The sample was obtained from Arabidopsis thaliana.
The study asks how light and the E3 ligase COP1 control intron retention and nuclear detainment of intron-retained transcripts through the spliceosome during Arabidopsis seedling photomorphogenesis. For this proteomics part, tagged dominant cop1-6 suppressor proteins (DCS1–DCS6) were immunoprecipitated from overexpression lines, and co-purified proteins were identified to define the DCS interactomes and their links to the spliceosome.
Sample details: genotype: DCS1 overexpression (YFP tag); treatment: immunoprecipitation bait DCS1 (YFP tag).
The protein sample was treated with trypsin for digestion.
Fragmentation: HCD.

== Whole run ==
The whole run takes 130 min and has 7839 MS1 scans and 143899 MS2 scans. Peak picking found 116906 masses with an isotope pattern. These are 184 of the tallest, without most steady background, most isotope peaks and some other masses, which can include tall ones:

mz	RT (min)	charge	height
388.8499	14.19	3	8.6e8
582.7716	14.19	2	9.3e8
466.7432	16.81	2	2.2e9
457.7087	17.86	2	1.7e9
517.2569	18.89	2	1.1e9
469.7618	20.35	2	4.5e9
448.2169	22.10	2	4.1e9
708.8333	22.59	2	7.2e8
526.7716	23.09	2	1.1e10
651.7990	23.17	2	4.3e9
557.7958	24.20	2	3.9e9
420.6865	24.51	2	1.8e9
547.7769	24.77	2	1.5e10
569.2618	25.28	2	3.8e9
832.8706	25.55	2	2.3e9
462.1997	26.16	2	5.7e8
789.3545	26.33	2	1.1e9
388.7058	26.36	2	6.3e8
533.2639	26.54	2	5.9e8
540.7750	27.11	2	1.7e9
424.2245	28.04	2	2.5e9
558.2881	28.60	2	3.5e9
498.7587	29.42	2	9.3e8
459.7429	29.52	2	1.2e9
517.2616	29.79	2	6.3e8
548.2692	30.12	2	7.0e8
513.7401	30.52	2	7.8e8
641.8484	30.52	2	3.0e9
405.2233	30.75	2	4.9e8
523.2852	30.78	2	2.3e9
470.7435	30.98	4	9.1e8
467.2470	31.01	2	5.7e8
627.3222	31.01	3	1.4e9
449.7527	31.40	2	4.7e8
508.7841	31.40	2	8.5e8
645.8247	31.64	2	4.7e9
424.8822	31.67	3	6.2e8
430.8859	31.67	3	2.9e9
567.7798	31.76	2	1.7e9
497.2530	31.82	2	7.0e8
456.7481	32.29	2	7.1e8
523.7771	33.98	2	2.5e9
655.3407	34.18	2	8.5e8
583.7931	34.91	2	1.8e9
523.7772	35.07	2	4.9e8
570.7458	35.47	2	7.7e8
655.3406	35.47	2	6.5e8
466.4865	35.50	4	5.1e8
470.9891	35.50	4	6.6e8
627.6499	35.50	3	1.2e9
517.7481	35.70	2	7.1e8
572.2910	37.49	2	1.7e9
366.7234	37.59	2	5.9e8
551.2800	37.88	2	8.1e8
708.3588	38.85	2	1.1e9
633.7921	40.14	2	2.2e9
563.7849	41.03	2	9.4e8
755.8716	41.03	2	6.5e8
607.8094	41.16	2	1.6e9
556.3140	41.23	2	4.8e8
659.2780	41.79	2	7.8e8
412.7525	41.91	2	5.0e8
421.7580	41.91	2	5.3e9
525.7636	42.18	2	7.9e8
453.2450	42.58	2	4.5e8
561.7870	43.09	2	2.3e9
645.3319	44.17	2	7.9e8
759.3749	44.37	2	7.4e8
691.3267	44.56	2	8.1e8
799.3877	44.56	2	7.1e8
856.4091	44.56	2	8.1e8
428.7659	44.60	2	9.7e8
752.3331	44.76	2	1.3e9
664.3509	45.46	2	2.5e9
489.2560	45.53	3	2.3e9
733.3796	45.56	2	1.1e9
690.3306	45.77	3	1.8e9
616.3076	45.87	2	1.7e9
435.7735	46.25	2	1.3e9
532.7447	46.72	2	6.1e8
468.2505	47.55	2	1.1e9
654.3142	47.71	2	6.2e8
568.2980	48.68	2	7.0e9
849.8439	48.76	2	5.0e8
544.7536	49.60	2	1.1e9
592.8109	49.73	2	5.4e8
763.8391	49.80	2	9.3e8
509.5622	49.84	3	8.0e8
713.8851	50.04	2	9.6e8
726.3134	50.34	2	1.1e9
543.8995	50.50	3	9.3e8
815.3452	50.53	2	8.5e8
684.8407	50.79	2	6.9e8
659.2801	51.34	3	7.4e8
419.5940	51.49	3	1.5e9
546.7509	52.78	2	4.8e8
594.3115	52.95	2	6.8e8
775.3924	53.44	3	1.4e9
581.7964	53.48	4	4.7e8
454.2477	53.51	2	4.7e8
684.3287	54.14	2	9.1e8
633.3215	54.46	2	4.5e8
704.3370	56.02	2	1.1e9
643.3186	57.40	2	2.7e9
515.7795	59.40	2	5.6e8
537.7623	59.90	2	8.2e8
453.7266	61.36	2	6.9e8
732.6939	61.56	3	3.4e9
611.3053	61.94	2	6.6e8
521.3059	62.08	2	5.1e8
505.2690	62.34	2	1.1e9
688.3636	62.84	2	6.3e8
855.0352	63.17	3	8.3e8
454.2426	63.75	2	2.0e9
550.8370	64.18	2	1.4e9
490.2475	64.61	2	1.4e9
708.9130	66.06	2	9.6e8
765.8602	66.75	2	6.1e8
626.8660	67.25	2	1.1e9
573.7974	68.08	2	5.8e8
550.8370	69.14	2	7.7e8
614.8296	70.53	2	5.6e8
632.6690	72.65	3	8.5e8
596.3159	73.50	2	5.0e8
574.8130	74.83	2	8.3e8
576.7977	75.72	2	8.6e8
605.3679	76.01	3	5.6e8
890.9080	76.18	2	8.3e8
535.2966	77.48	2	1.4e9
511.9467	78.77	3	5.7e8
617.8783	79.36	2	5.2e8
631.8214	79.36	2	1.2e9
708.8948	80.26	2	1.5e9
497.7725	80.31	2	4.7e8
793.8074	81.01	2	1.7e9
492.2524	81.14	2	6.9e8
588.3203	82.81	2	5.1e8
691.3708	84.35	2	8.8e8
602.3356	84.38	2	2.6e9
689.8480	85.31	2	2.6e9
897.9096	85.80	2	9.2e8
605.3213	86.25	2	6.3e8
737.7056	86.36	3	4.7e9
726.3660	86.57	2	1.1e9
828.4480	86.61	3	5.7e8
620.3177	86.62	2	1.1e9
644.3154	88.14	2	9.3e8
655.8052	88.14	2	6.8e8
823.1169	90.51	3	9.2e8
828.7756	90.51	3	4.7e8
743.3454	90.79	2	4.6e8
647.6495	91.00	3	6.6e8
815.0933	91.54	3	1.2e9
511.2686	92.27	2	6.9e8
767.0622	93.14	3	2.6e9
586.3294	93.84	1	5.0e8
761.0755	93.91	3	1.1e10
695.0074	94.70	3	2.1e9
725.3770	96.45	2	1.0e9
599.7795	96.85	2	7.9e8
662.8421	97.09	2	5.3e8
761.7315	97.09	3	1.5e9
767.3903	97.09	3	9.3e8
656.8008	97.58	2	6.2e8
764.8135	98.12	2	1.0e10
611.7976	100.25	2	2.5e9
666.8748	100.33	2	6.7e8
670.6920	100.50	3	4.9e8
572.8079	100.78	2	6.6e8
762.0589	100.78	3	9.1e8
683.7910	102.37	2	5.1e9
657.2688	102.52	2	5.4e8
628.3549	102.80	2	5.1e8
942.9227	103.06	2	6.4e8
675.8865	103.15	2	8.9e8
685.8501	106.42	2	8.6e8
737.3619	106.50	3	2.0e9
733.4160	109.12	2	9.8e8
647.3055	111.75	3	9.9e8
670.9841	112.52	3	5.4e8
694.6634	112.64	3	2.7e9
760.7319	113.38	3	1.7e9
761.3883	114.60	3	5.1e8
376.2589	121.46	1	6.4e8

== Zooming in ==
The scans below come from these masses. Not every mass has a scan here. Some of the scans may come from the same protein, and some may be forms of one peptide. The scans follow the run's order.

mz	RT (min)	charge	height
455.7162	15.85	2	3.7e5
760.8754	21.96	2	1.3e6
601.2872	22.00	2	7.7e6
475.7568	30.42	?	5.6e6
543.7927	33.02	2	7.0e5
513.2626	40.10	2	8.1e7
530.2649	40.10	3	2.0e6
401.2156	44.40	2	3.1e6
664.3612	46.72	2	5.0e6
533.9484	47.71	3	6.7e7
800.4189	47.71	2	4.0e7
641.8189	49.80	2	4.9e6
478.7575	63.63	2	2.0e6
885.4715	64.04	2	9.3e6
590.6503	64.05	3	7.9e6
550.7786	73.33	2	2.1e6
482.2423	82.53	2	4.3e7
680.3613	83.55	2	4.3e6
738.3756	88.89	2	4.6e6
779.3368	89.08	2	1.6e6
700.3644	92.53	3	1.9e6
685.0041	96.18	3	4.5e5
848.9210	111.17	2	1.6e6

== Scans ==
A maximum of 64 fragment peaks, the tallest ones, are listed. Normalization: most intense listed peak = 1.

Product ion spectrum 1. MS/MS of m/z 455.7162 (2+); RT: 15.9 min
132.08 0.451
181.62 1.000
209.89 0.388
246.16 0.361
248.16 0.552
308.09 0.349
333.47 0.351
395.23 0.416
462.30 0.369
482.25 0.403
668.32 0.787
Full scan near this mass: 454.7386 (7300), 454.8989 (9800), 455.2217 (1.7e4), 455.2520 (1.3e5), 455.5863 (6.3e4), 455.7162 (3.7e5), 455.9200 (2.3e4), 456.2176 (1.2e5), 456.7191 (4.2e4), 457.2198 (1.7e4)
Assignment: NQGESFTK, confident
What each peak is:
  248.16 y2
  395.23 y3
  482.25 y4
  668.32 y6

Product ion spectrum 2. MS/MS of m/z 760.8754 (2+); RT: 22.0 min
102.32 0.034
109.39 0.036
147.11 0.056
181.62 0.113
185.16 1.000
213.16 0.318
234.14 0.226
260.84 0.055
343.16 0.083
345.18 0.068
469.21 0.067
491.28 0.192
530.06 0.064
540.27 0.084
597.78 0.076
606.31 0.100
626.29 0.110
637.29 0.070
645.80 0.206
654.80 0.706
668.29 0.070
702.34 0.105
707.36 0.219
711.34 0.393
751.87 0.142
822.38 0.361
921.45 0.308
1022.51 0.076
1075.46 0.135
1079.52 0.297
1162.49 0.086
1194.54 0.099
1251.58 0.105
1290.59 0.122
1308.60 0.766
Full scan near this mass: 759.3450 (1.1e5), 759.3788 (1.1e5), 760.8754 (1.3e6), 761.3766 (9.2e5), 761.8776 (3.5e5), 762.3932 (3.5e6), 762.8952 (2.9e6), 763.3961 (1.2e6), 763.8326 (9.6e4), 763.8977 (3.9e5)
Assignment: VLGGDGTVDTDKESK, confident
What each peak is:
  147.11 y1
  234.14 y2
  491.28 y4
  606.31 y5
  707.36 y6
  822.38 y7
  921.45 y8
  1022.51 y9
  1079.52 y10
  540.27 y10++
  1194.54 y11
  597.78 y11++
  1251.58 y12
  626.29 y12++
  1308.60 y13
  654.80 y13++
  711.34 y14++
  213.16 b2
  345.18 y3-H2O
  1290.59 y13-H2O
  645.80 y13-H2O++
  702.34 y14-H2O++
  185.16 a2
  751.87 precursor-H2O++
  343.16 LGGD internal

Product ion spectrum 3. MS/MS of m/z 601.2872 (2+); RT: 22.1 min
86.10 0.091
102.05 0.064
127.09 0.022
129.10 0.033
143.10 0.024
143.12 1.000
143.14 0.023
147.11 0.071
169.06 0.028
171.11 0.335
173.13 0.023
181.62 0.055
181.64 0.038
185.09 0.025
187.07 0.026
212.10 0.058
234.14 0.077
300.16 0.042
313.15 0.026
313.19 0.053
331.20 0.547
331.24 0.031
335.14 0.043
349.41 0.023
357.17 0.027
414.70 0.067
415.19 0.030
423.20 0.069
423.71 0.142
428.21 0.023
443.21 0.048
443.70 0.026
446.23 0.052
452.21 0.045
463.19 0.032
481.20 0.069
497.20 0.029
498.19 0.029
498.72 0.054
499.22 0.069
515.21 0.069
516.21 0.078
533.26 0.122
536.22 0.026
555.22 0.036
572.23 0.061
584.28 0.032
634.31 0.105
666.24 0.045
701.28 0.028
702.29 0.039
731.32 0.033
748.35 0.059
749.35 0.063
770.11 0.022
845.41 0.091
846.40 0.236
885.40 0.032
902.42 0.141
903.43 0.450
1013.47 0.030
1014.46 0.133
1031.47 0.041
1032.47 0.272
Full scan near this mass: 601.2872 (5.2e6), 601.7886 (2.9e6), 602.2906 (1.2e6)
Assignment: GIEGPNTSDPSK, confident
What each peak is:
  147.11 y1
  234.14 y2
  331.20 y3
  446.23 y4
  533.26 y5
  634.31 y6
  748.35 y7
  845.41 y8
  423.20 y8++
  902.42 y9
  1031.47 y10
  171.11 b2
  300.16 b3
  129.10 y1-H2O
  313.19 y3-H2O
  428.21 y4-H2O
  731.32 y7-NH3
  885.40 y9-NH3
  143.12 a2
  169.06 EG-H2O internal
  185.09 PS internal
  187.07 EG internal
  212.10 PN internal
  313.15 PNT internal
  515.21 PNTSD internal
  86.10 Imm-L/I
  102.05 Imm-E

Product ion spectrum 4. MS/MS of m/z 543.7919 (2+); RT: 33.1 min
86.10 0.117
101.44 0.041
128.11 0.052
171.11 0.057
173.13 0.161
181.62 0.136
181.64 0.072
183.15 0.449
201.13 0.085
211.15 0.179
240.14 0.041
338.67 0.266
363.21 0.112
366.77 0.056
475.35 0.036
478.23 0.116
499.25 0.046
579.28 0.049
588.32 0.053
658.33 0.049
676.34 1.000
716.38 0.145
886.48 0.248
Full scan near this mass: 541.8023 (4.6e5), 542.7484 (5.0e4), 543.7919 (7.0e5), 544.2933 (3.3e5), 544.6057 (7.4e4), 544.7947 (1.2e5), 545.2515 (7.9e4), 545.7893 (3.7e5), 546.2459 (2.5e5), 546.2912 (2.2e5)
Assignment: VTPIPTDSTR, confident
What each peak is:
  363.21 y3
  478.23 y4
  579.28 y5
  676.34 y6
  338.67 y6++
  886.48 y8
  201.13 b2
  658.33 y6-H2O
  173.13 a2
  183.15 PI-CO internal
  211.15 PI internal
  86.10 Imm-L/I

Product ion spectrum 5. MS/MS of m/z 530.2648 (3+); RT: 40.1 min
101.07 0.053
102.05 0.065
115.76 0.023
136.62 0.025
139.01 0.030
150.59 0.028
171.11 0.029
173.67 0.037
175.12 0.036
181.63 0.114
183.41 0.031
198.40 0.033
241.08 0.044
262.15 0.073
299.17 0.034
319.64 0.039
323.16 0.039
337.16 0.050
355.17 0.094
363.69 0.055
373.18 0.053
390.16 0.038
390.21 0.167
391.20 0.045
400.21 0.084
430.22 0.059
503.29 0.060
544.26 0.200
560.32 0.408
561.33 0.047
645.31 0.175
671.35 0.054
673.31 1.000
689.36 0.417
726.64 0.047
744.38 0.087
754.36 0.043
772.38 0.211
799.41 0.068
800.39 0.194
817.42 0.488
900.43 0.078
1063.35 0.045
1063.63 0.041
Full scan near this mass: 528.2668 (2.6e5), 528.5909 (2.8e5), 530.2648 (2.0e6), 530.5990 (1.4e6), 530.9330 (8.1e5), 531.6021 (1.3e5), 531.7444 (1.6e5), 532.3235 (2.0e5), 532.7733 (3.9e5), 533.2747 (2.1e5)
Assignment: RWSNEVQEGIQSR, confident
What each peak is:
  175.12 y1
  262.15 y2
  390.21 y3
  503.29 y4
  560.32 y5
  689.36 y6
  817.42 y7
  430.22 b3
  544.26 b4
  673.31 b5
  337.16 b5++
  772.38 b6
  900.43 b7
  373.18 y3-NH3
  671.35 y6-H2O
  799.41 y7-H2O
  800.39 y7-NH3
  400.21 y7-H2O++
  754.36 b6-H2O
  645.31 a5
  744.38 a6
  171.11 GI internal
  299.17 GIQ internal
  101.07 Imm-Q
  102.05 Imm-E

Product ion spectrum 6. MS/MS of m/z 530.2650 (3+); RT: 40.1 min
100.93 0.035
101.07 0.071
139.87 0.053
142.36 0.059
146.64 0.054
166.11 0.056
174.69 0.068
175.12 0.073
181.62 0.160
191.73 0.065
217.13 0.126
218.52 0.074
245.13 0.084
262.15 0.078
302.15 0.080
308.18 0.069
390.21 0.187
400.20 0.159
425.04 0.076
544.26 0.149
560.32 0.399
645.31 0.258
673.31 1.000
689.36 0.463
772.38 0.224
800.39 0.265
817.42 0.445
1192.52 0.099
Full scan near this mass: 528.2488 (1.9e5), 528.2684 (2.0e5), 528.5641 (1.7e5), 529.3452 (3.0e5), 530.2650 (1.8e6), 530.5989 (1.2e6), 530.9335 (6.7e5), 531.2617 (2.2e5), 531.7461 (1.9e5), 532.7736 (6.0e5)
The same precursor as scan 5 and at about the same time. The peaks in common include scan 5's b5, b6, y1, y2, y3, y5, y6 and y7.
Assignment: RWSNEVQEGIQSR, confident
What each peak is:
  175.12 y1
  262.15 y2
  390.21 y3
  560.32 y5
  689.36 y6
  817.42 y7
  544.26 b4
  673.31 b5
  772.38 b6
  245.13 y2-NH3
  800.39 y7-NH3
  400.20 y7-H2O++
  645.31 a5
  101.07 Imm-Q

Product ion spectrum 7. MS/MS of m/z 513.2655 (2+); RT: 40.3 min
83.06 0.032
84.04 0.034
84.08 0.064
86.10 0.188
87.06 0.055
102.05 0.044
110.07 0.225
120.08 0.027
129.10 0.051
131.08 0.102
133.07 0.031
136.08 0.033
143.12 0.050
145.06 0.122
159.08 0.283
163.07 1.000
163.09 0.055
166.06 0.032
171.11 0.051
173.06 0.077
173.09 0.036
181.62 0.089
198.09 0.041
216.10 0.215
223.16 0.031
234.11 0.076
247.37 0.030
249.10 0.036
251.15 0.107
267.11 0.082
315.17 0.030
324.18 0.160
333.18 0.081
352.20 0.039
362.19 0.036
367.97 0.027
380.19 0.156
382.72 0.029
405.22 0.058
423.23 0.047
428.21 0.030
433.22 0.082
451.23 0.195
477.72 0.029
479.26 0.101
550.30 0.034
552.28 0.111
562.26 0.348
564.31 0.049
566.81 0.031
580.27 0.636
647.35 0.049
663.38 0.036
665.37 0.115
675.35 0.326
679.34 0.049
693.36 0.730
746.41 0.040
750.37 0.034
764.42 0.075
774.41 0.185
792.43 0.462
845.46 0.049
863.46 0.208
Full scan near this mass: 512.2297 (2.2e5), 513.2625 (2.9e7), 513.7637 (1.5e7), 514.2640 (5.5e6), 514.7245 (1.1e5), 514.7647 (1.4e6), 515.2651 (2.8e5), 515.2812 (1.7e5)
Assignment: EAIHEIVASG, confident
What each peak is:
  163.07 y2
  234.11 y3
  451.23 b4
  580.27 b5
  693.36 b6
  792.43 b7
  863.46 b8
  145.06 y2-H2O
  216.10 y3-H2O
  315.17 y4-H2O
  433.22 b4-H2O
  562.26 b5-H2O
  675.35 b6-H2O
  774.41 b7-H2O
  845.46 b8-H2O
  423.23 b8-H2O++
  102.05 a1
  173.09 a2
  552.28 a5
  665.37 a6
  131.08 AS-CO internal
  143.12 VA-CO internal
  159.08 AS internal
  171.11 VA internal
  223.16 IH-CO internal
  249.10 HE-H2O internal
  251.15 IH internal
  267.11 HE internal
  362.19 IHE-H2O internal
  380.19 IHE internal
  479.26 HEIV internal
  84.04 Imm-E-H2O
  86.10 Imm-L/I
  110.07 Imm-H

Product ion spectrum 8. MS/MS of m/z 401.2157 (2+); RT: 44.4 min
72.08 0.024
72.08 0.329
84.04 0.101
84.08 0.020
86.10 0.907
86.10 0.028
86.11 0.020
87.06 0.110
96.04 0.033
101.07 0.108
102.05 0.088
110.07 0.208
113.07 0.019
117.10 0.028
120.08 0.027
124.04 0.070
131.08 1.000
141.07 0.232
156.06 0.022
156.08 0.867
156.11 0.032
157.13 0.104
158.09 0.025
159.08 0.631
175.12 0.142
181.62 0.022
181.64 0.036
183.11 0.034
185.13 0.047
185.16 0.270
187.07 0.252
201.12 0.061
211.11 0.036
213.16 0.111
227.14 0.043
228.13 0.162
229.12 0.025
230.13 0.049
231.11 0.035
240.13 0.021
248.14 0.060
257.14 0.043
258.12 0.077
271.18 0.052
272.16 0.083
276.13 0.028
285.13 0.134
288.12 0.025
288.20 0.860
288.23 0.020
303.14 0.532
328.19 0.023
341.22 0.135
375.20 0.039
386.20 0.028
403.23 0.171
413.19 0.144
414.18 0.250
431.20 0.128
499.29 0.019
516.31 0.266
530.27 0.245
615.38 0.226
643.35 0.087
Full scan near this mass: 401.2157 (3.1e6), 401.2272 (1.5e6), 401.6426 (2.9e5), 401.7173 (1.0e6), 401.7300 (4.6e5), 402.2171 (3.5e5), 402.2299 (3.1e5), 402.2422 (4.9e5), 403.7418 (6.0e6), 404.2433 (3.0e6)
Assignment: SALVQFH, fairly confident
What each peak is:
  156.08 y1
  303.14 y2
  431.20 y3
  530.27 y4
  643.35 y5
  159.08 b2
  272.16 b3
  499.29 b5
  285.13 y2-H2O
  413.19 y3-H2O
  414.18 y3-NH3
  141.07 b2-H2O
  131.08 a2
  157.13 AL-CO internal
  185.13 AL internal
  185.16 LV-CO internal
  213.16 LV internal
  228.13 VQ internal
  248.14 QF-CO internal
  276.13 QF internal
  341.22 LVQ internal
  375.20 VQF internal
  72.08 Imm-V
  84.04 Imm-Q-NH3
  86.10 Imm-L/I
  101.07 Imm-Q
  110.07 Imm-H
  120.08 Imm-F

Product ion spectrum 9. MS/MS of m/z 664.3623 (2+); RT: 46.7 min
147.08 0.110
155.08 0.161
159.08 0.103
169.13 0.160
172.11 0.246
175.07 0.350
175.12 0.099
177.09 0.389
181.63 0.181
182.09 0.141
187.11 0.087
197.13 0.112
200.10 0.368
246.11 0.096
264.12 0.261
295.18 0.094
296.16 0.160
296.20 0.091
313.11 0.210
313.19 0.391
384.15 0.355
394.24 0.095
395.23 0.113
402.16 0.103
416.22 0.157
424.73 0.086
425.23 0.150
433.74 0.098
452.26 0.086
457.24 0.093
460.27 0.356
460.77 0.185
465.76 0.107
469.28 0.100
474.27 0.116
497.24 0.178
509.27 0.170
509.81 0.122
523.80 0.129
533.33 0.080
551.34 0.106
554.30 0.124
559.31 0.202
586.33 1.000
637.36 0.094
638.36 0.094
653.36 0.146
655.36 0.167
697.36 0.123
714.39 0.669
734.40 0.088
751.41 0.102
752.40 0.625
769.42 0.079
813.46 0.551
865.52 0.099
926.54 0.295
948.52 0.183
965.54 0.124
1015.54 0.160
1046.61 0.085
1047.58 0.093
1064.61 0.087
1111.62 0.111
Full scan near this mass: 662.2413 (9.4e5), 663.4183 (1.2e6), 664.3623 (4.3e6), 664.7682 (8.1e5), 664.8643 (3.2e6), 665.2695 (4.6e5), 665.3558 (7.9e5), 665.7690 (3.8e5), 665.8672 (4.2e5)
Assignment: QAIVDKNPVVSSA, confident
What each peak is:
  177.09 y2
  264.12 y3
  559.31 y6
  1015.54 y10
  200.10 b2
  313.19 b3
  769.42 b7
  433.74 b8++
  965.54 b9
  1064.61 b10
  159.08 y2-H2O
  246.11 y3-H2O
  182.09 b2-H2O
  295.18 b3-H2O
  296.16 b3-NH3
  394.24 b4-H2O
  395.23 b4-NH3
  509.27 b5-H2O
  637.36 b6-H2O
  638.36 b6-NH3
  751.41 b7-H2O
  752.40 b7-NH3
  424.73 b8-H2O++
  425.23 b8-NH3++
  948.52 b9-NH3
  474.27 b9-H2O++
  1047.58 b10-NH3
  523.80 b10-H2O++
  172.11 a2
  655.36 precursor-H2O++
  147.08 SS-CO internal
  169.13 PV-CO internal
  175.07 SS internal
  187.11 VS internal
  197.13 PV internal
  296.20 PVV internal
  457.24 VDKN internal

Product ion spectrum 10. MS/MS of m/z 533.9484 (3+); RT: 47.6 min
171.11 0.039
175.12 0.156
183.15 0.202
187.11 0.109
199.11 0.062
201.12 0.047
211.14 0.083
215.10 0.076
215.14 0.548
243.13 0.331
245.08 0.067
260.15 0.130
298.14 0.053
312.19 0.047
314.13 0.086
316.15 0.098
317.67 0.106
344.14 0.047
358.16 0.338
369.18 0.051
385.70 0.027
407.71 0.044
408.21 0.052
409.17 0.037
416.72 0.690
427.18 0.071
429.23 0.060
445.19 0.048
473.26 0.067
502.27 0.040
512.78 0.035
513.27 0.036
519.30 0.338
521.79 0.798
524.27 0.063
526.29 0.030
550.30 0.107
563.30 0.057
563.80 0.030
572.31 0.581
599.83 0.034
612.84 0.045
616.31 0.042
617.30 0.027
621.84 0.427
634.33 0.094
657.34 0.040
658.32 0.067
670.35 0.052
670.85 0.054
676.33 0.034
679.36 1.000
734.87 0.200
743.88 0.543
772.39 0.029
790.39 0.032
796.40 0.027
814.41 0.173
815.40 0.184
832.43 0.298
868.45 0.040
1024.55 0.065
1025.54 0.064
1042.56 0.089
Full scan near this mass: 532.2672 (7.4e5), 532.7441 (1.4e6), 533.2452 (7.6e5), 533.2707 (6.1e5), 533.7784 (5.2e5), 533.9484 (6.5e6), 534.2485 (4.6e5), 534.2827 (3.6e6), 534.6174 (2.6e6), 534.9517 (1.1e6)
Assignment: IEDVTPIPTDSTRR, confident
What each peak is:
  175.12 y1
  519.30 y4
  260.15 y4++
  634.33 y5
  317.67 y5++
  832.43 y7
  416.72 y7++
  473.26 y8++
  1042.56 y9
  521.79 y9++
  572.31 y10++
  621.84 y11++
  679.36 y12++
  743.88 y13++
  243.13 b2
  358.16 b3
  502.27 y4-NH3
  616.31 y5-H2O
  617.30 y5-NH3
  814.41 y7-H2O
  815.40 y7-NH3
  407.71 y7-H2O++
  408.21 y7-NH3++
  1024.55 y9-H2O
  1025.54 y9-NH3
  512.78 y9-H2O++
  513.27 y9-NH3++
  563.30 y10-H2O++
  563.80 y10-NH3++
  612.84 y11-H2O++
  670.35 y12-H2O++
  670.85 y12-NH3++
  734.87 y13-H2O++
  215.14 a2
  171.11 TP-CO internal
  183.15 PI-CO internal
  187.11 DV-CO internal
  199.11 TP internal
  201.12 VT internal
  211.14 PI internal
  215.10 DV internal
  245.08 ED internal
  298.14 DVT-H2O internal
  312.19 TPI internal
  314.13 PTD internal
  316.15 DVT internal
  344.14 EDV internal
  445.19 EDVT internal
  524.27 PIPTD internal
  658.32 PTDSTR internal

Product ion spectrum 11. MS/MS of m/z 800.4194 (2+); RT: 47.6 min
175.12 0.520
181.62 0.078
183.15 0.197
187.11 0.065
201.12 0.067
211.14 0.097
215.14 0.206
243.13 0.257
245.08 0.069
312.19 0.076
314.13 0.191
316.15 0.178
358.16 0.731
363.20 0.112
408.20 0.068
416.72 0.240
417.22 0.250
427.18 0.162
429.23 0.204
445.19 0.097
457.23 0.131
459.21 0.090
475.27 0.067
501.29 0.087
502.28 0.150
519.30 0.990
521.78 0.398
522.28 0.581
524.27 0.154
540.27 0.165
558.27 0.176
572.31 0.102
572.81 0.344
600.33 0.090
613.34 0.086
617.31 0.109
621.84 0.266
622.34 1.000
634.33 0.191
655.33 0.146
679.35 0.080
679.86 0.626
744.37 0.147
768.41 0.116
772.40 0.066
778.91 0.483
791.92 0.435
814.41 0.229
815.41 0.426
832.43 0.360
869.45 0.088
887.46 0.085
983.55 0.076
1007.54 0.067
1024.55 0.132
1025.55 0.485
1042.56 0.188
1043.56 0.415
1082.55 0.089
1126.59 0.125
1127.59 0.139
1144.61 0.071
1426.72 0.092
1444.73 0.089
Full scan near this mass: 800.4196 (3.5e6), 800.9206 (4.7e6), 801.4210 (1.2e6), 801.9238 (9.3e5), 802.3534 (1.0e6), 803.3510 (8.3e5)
Same neutral mass as scan 10, at another charge and at about the same time. Shared peaks include that scan's y5, y7, y7++, y9, y9++, y10++, y11++ and y12++.
Assignment: IEDVTPIPTDSTRR, confident
What each peak is:
  175.12 y1
  519.30 y4
  634.33 y5
  832.43 y7
  416.72 y7++
  1042.56 y9
  521.78 y9++
  572.31 y10++
  621.84 y11++
  679.35 y12++
  243.13 b2
  358.16 b3
  457.23 b4
  558.27 b5
  655.33 b6
  768.41 b7
  501.29 y4-H2O
  502.28 y4-NH3
  814.41 y7-H2O
  408.20 y7-NH3++
  1024.55 y9-H2O
  1126.59 y10-NH3
  540.27 b5-H2O
  215.14 a2
  429.23 a4
  183.15 PI-CO internal
  201.12 VT internal
  211.14 PI internal
  245.08 ED internal
  312.19 TPI internal
  314.13 PTD internal
  316.15 DVT internal
  445.19 EDVT internal
  524.27 PIPTD internal
  417.22 y7++ 13C
  1127.59 y10-NH3 13C

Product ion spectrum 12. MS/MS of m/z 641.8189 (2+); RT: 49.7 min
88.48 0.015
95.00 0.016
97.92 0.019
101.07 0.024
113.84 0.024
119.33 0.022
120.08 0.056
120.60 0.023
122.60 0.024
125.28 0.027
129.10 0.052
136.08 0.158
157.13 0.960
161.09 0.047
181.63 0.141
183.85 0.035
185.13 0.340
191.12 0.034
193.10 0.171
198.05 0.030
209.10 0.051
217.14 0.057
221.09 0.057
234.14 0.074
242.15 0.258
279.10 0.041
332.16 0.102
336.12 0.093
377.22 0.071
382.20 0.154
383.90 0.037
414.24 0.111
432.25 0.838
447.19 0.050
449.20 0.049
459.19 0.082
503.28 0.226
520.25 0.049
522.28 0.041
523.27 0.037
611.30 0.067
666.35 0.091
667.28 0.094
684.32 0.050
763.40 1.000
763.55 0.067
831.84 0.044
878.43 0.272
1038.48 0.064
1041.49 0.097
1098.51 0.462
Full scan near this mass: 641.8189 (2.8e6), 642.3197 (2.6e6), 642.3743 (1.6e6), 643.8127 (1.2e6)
Assignment: AIGYDPYAPTSK, confident
What each peak is:
  234.14 y2
  432.25 y4
  503.28 y5
  666.35 y6
  763.40 y7
  382.20 y7++
  878.43 y8
  1041.49 y9
  1098.51 y10
  185.13 b2
  242.15 b3
  129.10 y1-H2O
  414.24 y4-H2O
  157.13 a2
  193.10 GY-CO internal
  221.09 GY internal
  279.10 YD internal
  332.16 PYA internal
  336.12 GYD internal
  449.20 IGYD internal
  136.08 Imm-Y

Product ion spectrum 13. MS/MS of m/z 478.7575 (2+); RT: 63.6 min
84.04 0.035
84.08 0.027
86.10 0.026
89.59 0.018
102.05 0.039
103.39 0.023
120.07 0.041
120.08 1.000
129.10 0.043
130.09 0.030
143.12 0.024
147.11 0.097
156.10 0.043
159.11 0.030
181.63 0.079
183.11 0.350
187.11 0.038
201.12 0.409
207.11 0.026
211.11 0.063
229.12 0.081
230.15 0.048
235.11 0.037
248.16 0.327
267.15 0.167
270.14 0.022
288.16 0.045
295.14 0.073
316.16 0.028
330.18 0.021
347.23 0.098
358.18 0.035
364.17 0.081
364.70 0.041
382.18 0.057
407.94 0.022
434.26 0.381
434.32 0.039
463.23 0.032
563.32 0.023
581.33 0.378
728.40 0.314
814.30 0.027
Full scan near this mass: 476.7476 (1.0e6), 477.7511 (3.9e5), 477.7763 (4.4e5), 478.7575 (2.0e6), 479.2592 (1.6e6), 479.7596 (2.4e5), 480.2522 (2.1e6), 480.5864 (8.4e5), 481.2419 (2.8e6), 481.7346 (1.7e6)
Assignment: EVFFSVTK, confident
What each peak is:
  147.11 y1
  248.16 y2
  347.23 y3
  434.26 y4
  581.33 y5
  728.40 y6
  364.70 y6++
  229.12 b2
  129.10 y1-H2O
  130.09 y1-NH3
  230.15 y2-H2O
  563.32 y5-H2O
  211.11 b2-H2O
  358.18 b3-H2O
  102.05 a1
  201.12 a2
  159.11 SV-CO internal
  187.11 SV internal
  207.11 FS-CO internal
  235.11 FS internal
  267.15 FF-CO internal
  270.14 SVT-H2O internal
  288.16 SVT internal
  295.14 FF internal
  364.17 FFS-H2O internal
  382.18 FFS internal
  84.04 Imm-E-H2O
  84.08 Imm-K-NH3
  120.08 Imm-F

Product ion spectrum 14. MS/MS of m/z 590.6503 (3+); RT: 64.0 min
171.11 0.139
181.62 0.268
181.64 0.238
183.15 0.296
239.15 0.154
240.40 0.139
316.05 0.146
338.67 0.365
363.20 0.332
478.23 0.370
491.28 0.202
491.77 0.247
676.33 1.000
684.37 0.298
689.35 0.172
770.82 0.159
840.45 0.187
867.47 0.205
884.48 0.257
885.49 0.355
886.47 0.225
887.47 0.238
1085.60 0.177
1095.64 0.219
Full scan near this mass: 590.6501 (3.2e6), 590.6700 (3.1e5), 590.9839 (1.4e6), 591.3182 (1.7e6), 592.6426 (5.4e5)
Relative to scan 4, this peptide measures about 683.36 Da heavier. The peaks in common include scan 4's y3, y4, y6, y6++ and y8. Shifted by that mass: that scan's b2 to 884.48 (b8 here).
Assignment: IGRIEDVTPIPTDSTR, fairly confident
What each peak is:
  363.20 y3
  478.23 y4
  676.33 y6
  338.67 y6++
  886.47 y8
  171.11 b2
  684.37 b6
  884.48 b8
  491.28 b9++
  887.47 y8 13C

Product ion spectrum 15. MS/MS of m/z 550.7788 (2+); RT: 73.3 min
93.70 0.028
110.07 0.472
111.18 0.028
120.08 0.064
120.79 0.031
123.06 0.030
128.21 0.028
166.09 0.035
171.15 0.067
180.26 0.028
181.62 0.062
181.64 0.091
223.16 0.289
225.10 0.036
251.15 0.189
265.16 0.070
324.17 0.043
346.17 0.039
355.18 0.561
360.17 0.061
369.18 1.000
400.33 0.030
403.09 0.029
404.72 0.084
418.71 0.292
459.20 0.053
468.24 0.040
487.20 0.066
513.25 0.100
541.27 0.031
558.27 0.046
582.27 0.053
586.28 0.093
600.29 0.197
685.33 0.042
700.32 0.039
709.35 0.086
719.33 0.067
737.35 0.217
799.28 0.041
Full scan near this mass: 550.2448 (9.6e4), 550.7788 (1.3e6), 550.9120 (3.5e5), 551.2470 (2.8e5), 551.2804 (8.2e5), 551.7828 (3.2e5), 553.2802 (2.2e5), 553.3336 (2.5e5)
Assignment: HIFDSHVVF, confident
What each peak is:
  166.09 y1
  265.16 y2
  251.15 b2
  513.25 b4
  600.29 b5
  737.35 b6
  369.18 b6++
  418.71 b7++
  468.24 b8++
  719.33 b6-H2O
  360.17 b6-H2O++
  223.16 a2
  709.35 a6
  225.10 SH internal
  324.17 SHV internal
  487.20 FDSH internal
  110.07 Imm-H
  120.08 Imm-F

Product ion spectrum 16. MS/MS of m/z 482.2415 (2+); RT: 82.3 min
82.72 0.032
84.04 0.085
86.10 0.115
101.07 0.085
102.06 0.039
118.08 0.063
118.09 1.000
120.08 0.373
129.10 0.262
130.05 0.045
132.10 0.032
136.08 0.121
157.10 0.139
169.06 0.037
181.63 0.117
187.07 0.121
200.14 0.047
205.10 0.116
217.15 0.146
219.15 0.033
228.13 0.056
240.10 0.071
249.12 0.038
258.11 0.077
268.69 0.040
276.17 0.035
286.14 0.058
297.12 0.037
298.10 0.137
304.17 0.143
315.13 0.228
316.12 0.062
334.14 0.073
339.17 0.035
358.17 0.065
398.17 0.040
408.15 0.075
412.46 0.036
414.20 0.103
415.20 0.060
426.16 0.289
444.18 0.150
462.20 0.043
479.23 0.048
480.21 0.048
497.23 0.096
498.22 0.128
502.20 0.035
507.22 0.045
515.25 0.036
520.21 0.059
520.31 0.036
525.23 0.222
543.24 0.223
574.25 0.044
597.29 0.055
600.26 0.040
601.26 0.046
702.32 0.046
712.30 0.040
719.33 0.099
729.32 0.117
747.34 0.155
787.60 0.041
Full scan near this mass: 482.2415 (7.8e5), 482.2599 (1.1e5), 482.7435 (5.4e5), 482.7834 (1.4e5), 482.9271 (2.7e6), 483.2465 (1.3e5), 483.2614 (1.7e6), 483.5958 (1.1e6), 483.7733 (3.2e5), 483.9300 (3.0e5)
Assignment: EGEQVFGVV, confident
What each peak is:
  118.09 y1
  217.15 y2
  520.31 y5
  187.07 b2
  316.12 b3
  444.18 b4
  543.24 b5
  747.34 b7
  169.06 b2-H2O
  298.10 b3-H2O
  426.16 b4-H2O
  525.23 b5-H2O
  729.32 b7-H2O
  102.06 a1
  719.33 a7
  129.10 GV-CO internal
  157.10 GV internal
  200.14 QV-CO internal
  205.10 FG internal
  228.13 QV internal
  240.10 EQ-H2O internal
  258.11 EQ internal
  297.12 GEQ-H2O internal
  304.17 VFG internal
  315.13 GEQ internal
  414.20 GEQV internal
  84.04 Imm-E-H2O
  101.07 Imm-Q
  120.08 Imm-F

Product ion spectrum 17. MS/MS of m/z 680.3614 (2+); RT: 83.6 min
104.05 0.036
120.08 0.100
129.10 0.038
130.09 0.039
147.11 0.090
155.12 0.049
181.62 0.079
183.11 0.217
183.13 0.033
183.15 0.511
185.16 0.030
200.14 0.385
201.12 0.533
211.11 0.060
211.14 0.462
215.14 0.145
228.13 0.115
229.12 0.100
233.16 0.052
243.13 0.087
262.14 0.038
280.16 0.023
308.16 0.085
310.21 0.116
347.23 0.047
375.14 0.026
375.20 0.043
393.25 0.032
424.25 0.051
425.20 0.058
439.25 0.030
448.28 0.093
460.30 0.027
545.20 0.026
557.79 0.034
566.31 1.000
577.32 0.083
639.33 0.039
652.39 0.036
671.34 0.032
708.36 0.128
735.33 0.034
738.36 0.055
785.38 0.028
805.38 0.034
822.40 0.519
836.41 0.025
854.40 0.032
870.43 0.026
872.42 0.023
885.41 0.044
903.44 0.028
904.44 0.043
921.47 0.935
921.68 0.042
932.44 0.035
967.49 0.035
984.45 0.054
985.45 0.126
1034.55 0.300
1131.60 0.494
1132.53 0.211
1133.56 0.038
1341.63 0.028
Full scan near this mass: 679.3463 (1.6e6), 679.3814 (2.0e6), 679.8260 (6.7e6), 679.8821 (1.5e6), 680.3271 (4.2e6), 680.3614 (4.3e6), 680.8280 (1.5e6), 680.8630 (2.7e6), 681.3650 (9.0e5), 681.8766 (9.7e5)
Assignment: EVPLVNMETSLK, confident
What each peak is:
  147.11 y1
  347.23 y3
  448.28 y4
  577.32 y5
  708.36 y6
  822.40 y7
  921.47 y8
  1034.55 y9
  1131.60 y10
  566.31 y10++
  229.12 b2
  439.25 b4
  129.10 y1-H2O
  130.09 y1-NH3
  805.38 y7-NH3
  904.44 y8-NH3
  557.79 y10-NH3++
  211.11 b2-H2O
  308.16 b3-H2O
  201.12 a2
  183.15 PL-CO internal
  211.14 PL internal
  310.21 VPL internal
  375.14 NME internal
  424.25 PLVN internal
  104.05 Imm-M

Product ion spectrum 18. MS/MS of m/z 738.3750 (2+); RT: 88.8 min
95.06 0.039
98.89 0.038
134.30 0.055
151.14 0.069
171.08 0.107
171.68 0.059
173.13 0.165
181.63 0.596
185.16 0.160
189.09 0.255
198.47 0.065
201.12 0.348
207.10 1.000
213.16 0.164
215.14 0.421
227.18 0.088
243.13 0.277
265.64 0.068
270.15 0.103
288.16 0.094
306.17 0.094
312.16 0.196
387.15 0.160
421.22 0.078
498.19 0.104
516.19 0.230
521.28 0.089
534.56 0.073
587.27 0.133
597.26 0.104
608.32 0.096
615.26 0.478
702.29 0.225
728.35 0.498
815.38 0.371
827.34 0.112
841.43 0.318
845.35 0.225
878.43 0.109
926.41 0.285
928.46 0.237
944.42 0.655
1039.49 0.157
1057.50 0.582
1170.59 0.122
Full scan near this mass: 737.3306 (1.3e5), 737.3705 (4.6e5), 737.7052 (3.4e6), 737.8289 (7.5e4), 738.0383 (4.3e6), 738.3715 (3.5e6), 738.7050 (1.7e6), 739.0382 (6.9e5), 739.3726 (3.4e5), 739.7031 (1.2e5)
Assignment: ELSPSSDEVIIVTS, fairly confident
What each peak is:
  207.10 y2
  306.17 y3
  243.13 b2
  845.35 b8
  944.42 b9
  1057.50 b10
  1170.59 b11
  189.09 y2-H2O
  288.16 y3-H2O
  312.16 b3-H2O
  827.34 b8-H2O
  926.41 b9-H2O
  1039.49 b10-H2O
  215.14 a2
  173.13 LS-CO internal
  185.16 VI-CO internal
  201.12 LS internal
  213.16 VI internal
  227.18 II internal
  387.15 PSSD internal
  516.19 PSSDE internal
  615.26 PSSDEV internal

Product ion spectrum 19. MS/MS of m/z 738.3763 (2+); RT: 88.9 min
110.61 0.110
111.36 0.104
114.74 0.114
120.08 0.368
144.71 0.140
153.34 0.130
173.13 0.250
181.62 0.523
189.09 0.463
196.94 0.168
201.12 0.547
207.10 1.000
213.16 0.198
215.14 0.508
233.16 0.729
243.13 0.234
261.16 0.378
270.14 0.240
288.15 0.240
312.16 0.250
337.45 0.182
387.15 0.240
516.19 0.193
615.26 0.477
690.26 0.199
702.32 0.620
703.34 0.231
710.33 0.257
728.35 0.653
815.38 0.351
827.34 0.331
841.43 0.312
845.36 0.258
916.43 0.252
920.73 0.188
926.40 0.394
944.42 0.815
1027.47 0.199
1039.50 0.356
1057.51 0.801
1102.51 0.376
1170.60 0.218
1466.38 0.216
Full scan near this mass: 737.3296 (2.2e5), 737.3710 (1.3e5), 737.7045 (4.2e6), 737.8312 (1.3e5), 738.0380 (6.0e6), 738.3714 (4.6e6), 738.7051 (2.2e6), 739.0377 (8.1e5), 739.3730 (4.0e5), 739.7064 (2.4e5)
The same precursor as scan 18 and at about the same time. Shared peaks include that scan's b2, b8, b9, b10 and y2.
Assignment: ELSPSSDEVIIVTS, fairly confident
What each peak is:
  207.10 y2
  243.13 b2
  845.36 b8
  944.42 b9
  1057.51 b10
  189.09 y2-H2O
  288.15 y3-H2O
  312.16 b3-H2O
  827.34 b8-H2O
  1039.50 b10-H2O
  215.14 a2
  916.43 a9
  387.15 PSSD internal
  516.19 PSSDE internal
  615.26 PSSDEV internal

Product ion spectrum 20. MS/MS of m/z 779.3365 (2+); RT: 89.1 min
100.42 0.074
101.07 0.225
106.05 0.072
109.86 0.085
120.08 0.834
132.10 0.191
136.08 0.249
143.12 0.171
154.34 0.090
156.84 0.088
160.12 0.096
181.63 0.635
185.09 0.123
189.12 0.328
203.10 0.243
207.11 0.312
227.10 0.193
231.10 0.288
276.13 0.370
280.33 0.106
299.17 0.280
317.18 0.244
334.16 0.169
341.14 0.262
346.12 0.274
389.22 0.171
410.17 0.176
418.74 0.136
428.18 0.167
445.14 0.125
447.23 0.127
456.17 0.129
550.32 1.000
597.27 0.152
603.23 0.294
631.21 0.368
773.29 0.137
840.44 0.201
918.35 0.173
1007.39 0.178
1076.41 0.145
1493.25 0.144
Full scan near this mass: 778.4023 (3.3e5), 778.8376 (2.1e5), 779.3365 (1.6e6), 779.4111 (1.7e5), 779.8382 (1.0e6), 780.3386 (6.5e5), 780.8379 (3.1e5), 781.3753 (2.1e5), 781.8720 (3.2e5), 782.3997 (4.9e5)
Assignment: TEDPENSYASFQGL, confident
What each peak is:
  132.10 y1
  189.12 y2
  317.18 y3
  231.10 b2
  346.12 b3
  773.29 b7
  1007.39 b9
  299.17 y3-H2O
  447.23 y4-NH3
  918.35 b8-H2O
  1076.41 b10-H2O
  203.10 a2
  341.14 PEN internal
  428.18 PENS internal
  456.17 DPEN internal
  101.07 Imm-Q
  120.08 Imm-F
  136.08 Imm-Y

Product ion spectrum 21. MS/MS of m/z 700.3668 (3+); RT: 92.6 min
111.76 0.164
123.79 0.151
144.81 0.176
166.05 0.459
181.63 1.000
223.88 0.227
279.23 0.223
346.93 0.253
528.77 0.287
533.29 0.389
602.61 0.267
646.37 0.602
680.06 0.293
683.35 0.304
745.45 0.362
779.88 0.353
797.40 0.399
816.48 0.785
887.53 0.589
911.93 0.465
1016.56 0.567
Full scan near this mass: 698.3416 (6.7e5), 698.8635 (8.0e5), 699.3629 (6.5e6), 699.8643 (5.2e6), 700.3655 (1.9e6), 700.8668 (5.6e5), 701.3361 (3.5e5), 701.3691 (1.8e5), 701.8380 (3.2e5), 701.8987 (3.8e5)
Assignment: EDKEKDPGAIEAAVLSGLEK, fairly confident
What each peak is:
  533.29 y5
  646.37 y6
  745.45 y7
  816.48 y8
  887.53 y9
  1016.56 y10

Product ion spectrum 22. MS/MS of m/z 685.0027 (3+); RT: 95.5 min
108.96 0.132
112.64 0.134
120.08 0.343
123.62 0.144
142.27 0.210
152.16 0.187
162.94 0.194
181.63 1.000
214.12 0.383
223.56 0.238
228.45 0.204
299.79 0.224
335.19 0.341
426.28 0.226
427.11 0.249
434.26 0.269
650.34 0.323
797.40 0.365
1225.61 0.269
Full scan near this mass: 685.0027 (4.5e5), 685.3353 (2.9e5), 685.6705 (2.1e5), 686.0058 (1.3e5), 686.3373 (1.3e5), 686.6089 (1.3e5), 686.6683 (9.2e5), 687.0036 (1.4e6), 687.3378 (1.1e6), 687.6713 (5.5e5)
Assignment: VNVIVDASEAEEFSEVTSK, fairly confident
What each peak is:
  335.19 y3
  434.26 y4
  650.34 y6
  797.40 y7
  214.12 b2
  426.28 b4
  120.08 Imm-F

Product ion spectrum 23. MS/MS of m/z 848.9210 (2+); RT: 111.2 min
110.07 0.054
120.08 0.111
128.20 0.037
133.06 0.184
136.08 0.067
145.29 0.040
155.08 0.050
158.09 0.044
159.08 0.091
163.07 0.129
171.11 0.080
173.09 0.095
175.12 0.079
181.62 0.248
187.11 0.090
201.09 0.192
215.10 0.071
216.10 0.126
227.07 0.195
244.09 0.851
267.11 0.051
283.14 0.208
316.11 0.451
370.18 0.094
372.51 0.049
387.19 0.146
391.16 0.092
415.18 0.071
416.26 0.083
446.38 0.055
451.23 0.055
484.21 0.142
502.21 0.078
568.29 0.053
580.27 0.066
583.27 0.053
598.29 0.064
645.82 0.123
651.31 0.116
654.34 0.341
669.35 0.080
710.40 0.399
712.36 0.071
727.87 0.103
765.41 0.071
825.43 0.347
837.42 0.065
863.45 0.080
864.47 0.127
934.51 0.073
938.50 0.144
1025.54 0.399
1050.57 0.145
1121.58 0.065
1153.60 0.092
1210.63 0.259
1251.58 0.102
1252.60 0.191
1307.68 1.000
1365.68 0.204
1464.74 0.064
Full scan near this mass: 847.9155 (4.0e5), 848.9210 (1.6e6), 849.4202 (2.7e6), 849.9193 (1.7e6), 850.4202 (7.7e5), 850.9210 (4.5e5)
Assignment: AEDVSVAEAIHEIVASG, confident
What each peak is:
  163.07 y2
  712.36 y7
  201.09 b2
  316.11 b3
  415.18 b4
  502.21 b5
  1251.58 b12
  216.10 y3-H2O
  484.21 b5-H2O
  583.27 b6-H2O
  173.09 a2
  387.19 a4
  451.23 EAIH internal
  110.07 Imm-H

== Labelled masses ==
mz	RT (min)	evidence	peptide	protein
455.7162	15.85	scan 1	NQGESFTK	At4g34450
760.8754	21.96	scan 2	VLGGDGTVDTDKESK	At4g34450
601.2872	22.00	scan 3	GIEGPNTSDPSK	At4g34450
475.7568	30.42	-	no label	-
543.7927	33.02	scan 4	VTPIPTDSTR	RPS14A (or a close relative)
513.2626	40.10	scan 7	EAIHEIVASG	At4g34450
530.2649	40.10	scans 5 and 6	RWSNEVQEGIQSR	At4g34450
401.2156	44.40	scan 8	SALVQFH	At4g34450
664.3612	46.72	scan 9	QAIVDKNPVVSSA	At4g34450
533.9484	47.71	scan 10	IEDVTPIPTDSTRR	RPS14A (or a close relative)
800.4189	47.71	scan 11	IEDVTPIPTDSTRR	RPS14A (or a close relative)
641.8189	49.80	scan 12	AIGYDPYAPTSK	CXIP4
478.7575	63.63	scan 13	EVFFSVTK	At4g34450
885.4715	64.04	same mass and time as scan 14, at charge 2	IGRIEDVTPIPTDSTR	RPS14A (or a close relative)
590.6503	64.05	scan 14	IGRIEDVTPIPTDSTR	RPS14A (or a close relative)
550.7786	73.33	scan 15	HIFDSHVVF	At4g34450
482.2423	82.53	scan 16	EGEQVFGVV	RPS14A (or a close relative)
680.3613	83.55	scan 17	EVPLVNMETSLK	At4g34450
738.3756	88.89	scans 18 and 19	ELSPSSDEVIIVTS	At4g34450
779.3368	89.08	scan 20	TEDPENSYASFQGL	CXIP4
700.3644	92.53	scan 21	EDKEKDPGAIEAAVLSGLEK	CXIP4
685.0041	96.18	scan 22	VNVIVDASEAEEFSEVTSK	At4g34450
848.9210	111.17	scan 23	AEDVSVAEAIHEIVASG	At4g34450

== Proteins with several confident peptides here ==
- Scans 1, 2, 3, 5, 6, 7, 8, 9, 13, 15, 17, 18, 19, 22 and 23: 13 peptides of Coatomer subunit gamma (At4g34450, Q0WW26). These scans cover residues 58-65, 70-77, 96-109, 148-160, 178-197, 465-476, 539-553, 561-572, 661-669, 685-703 and 870-886 of its 886 residues.
- Scans 4, 10, 11, 14 and 16: 4 peptides of Small ribosomal subunit protein uS11z (RPS14A, Q9SIH0). These scans cover residues 22-30 and 125-141 of its 150 residues. Each could also come from a close relative.
- Scans 12, 20 and 21: 3 peptides of CAX-interacting protein 4 (CXIP4, Q84Y18). These scans cover residues 31-42, 52-65 and 104-123 of its 332 residues.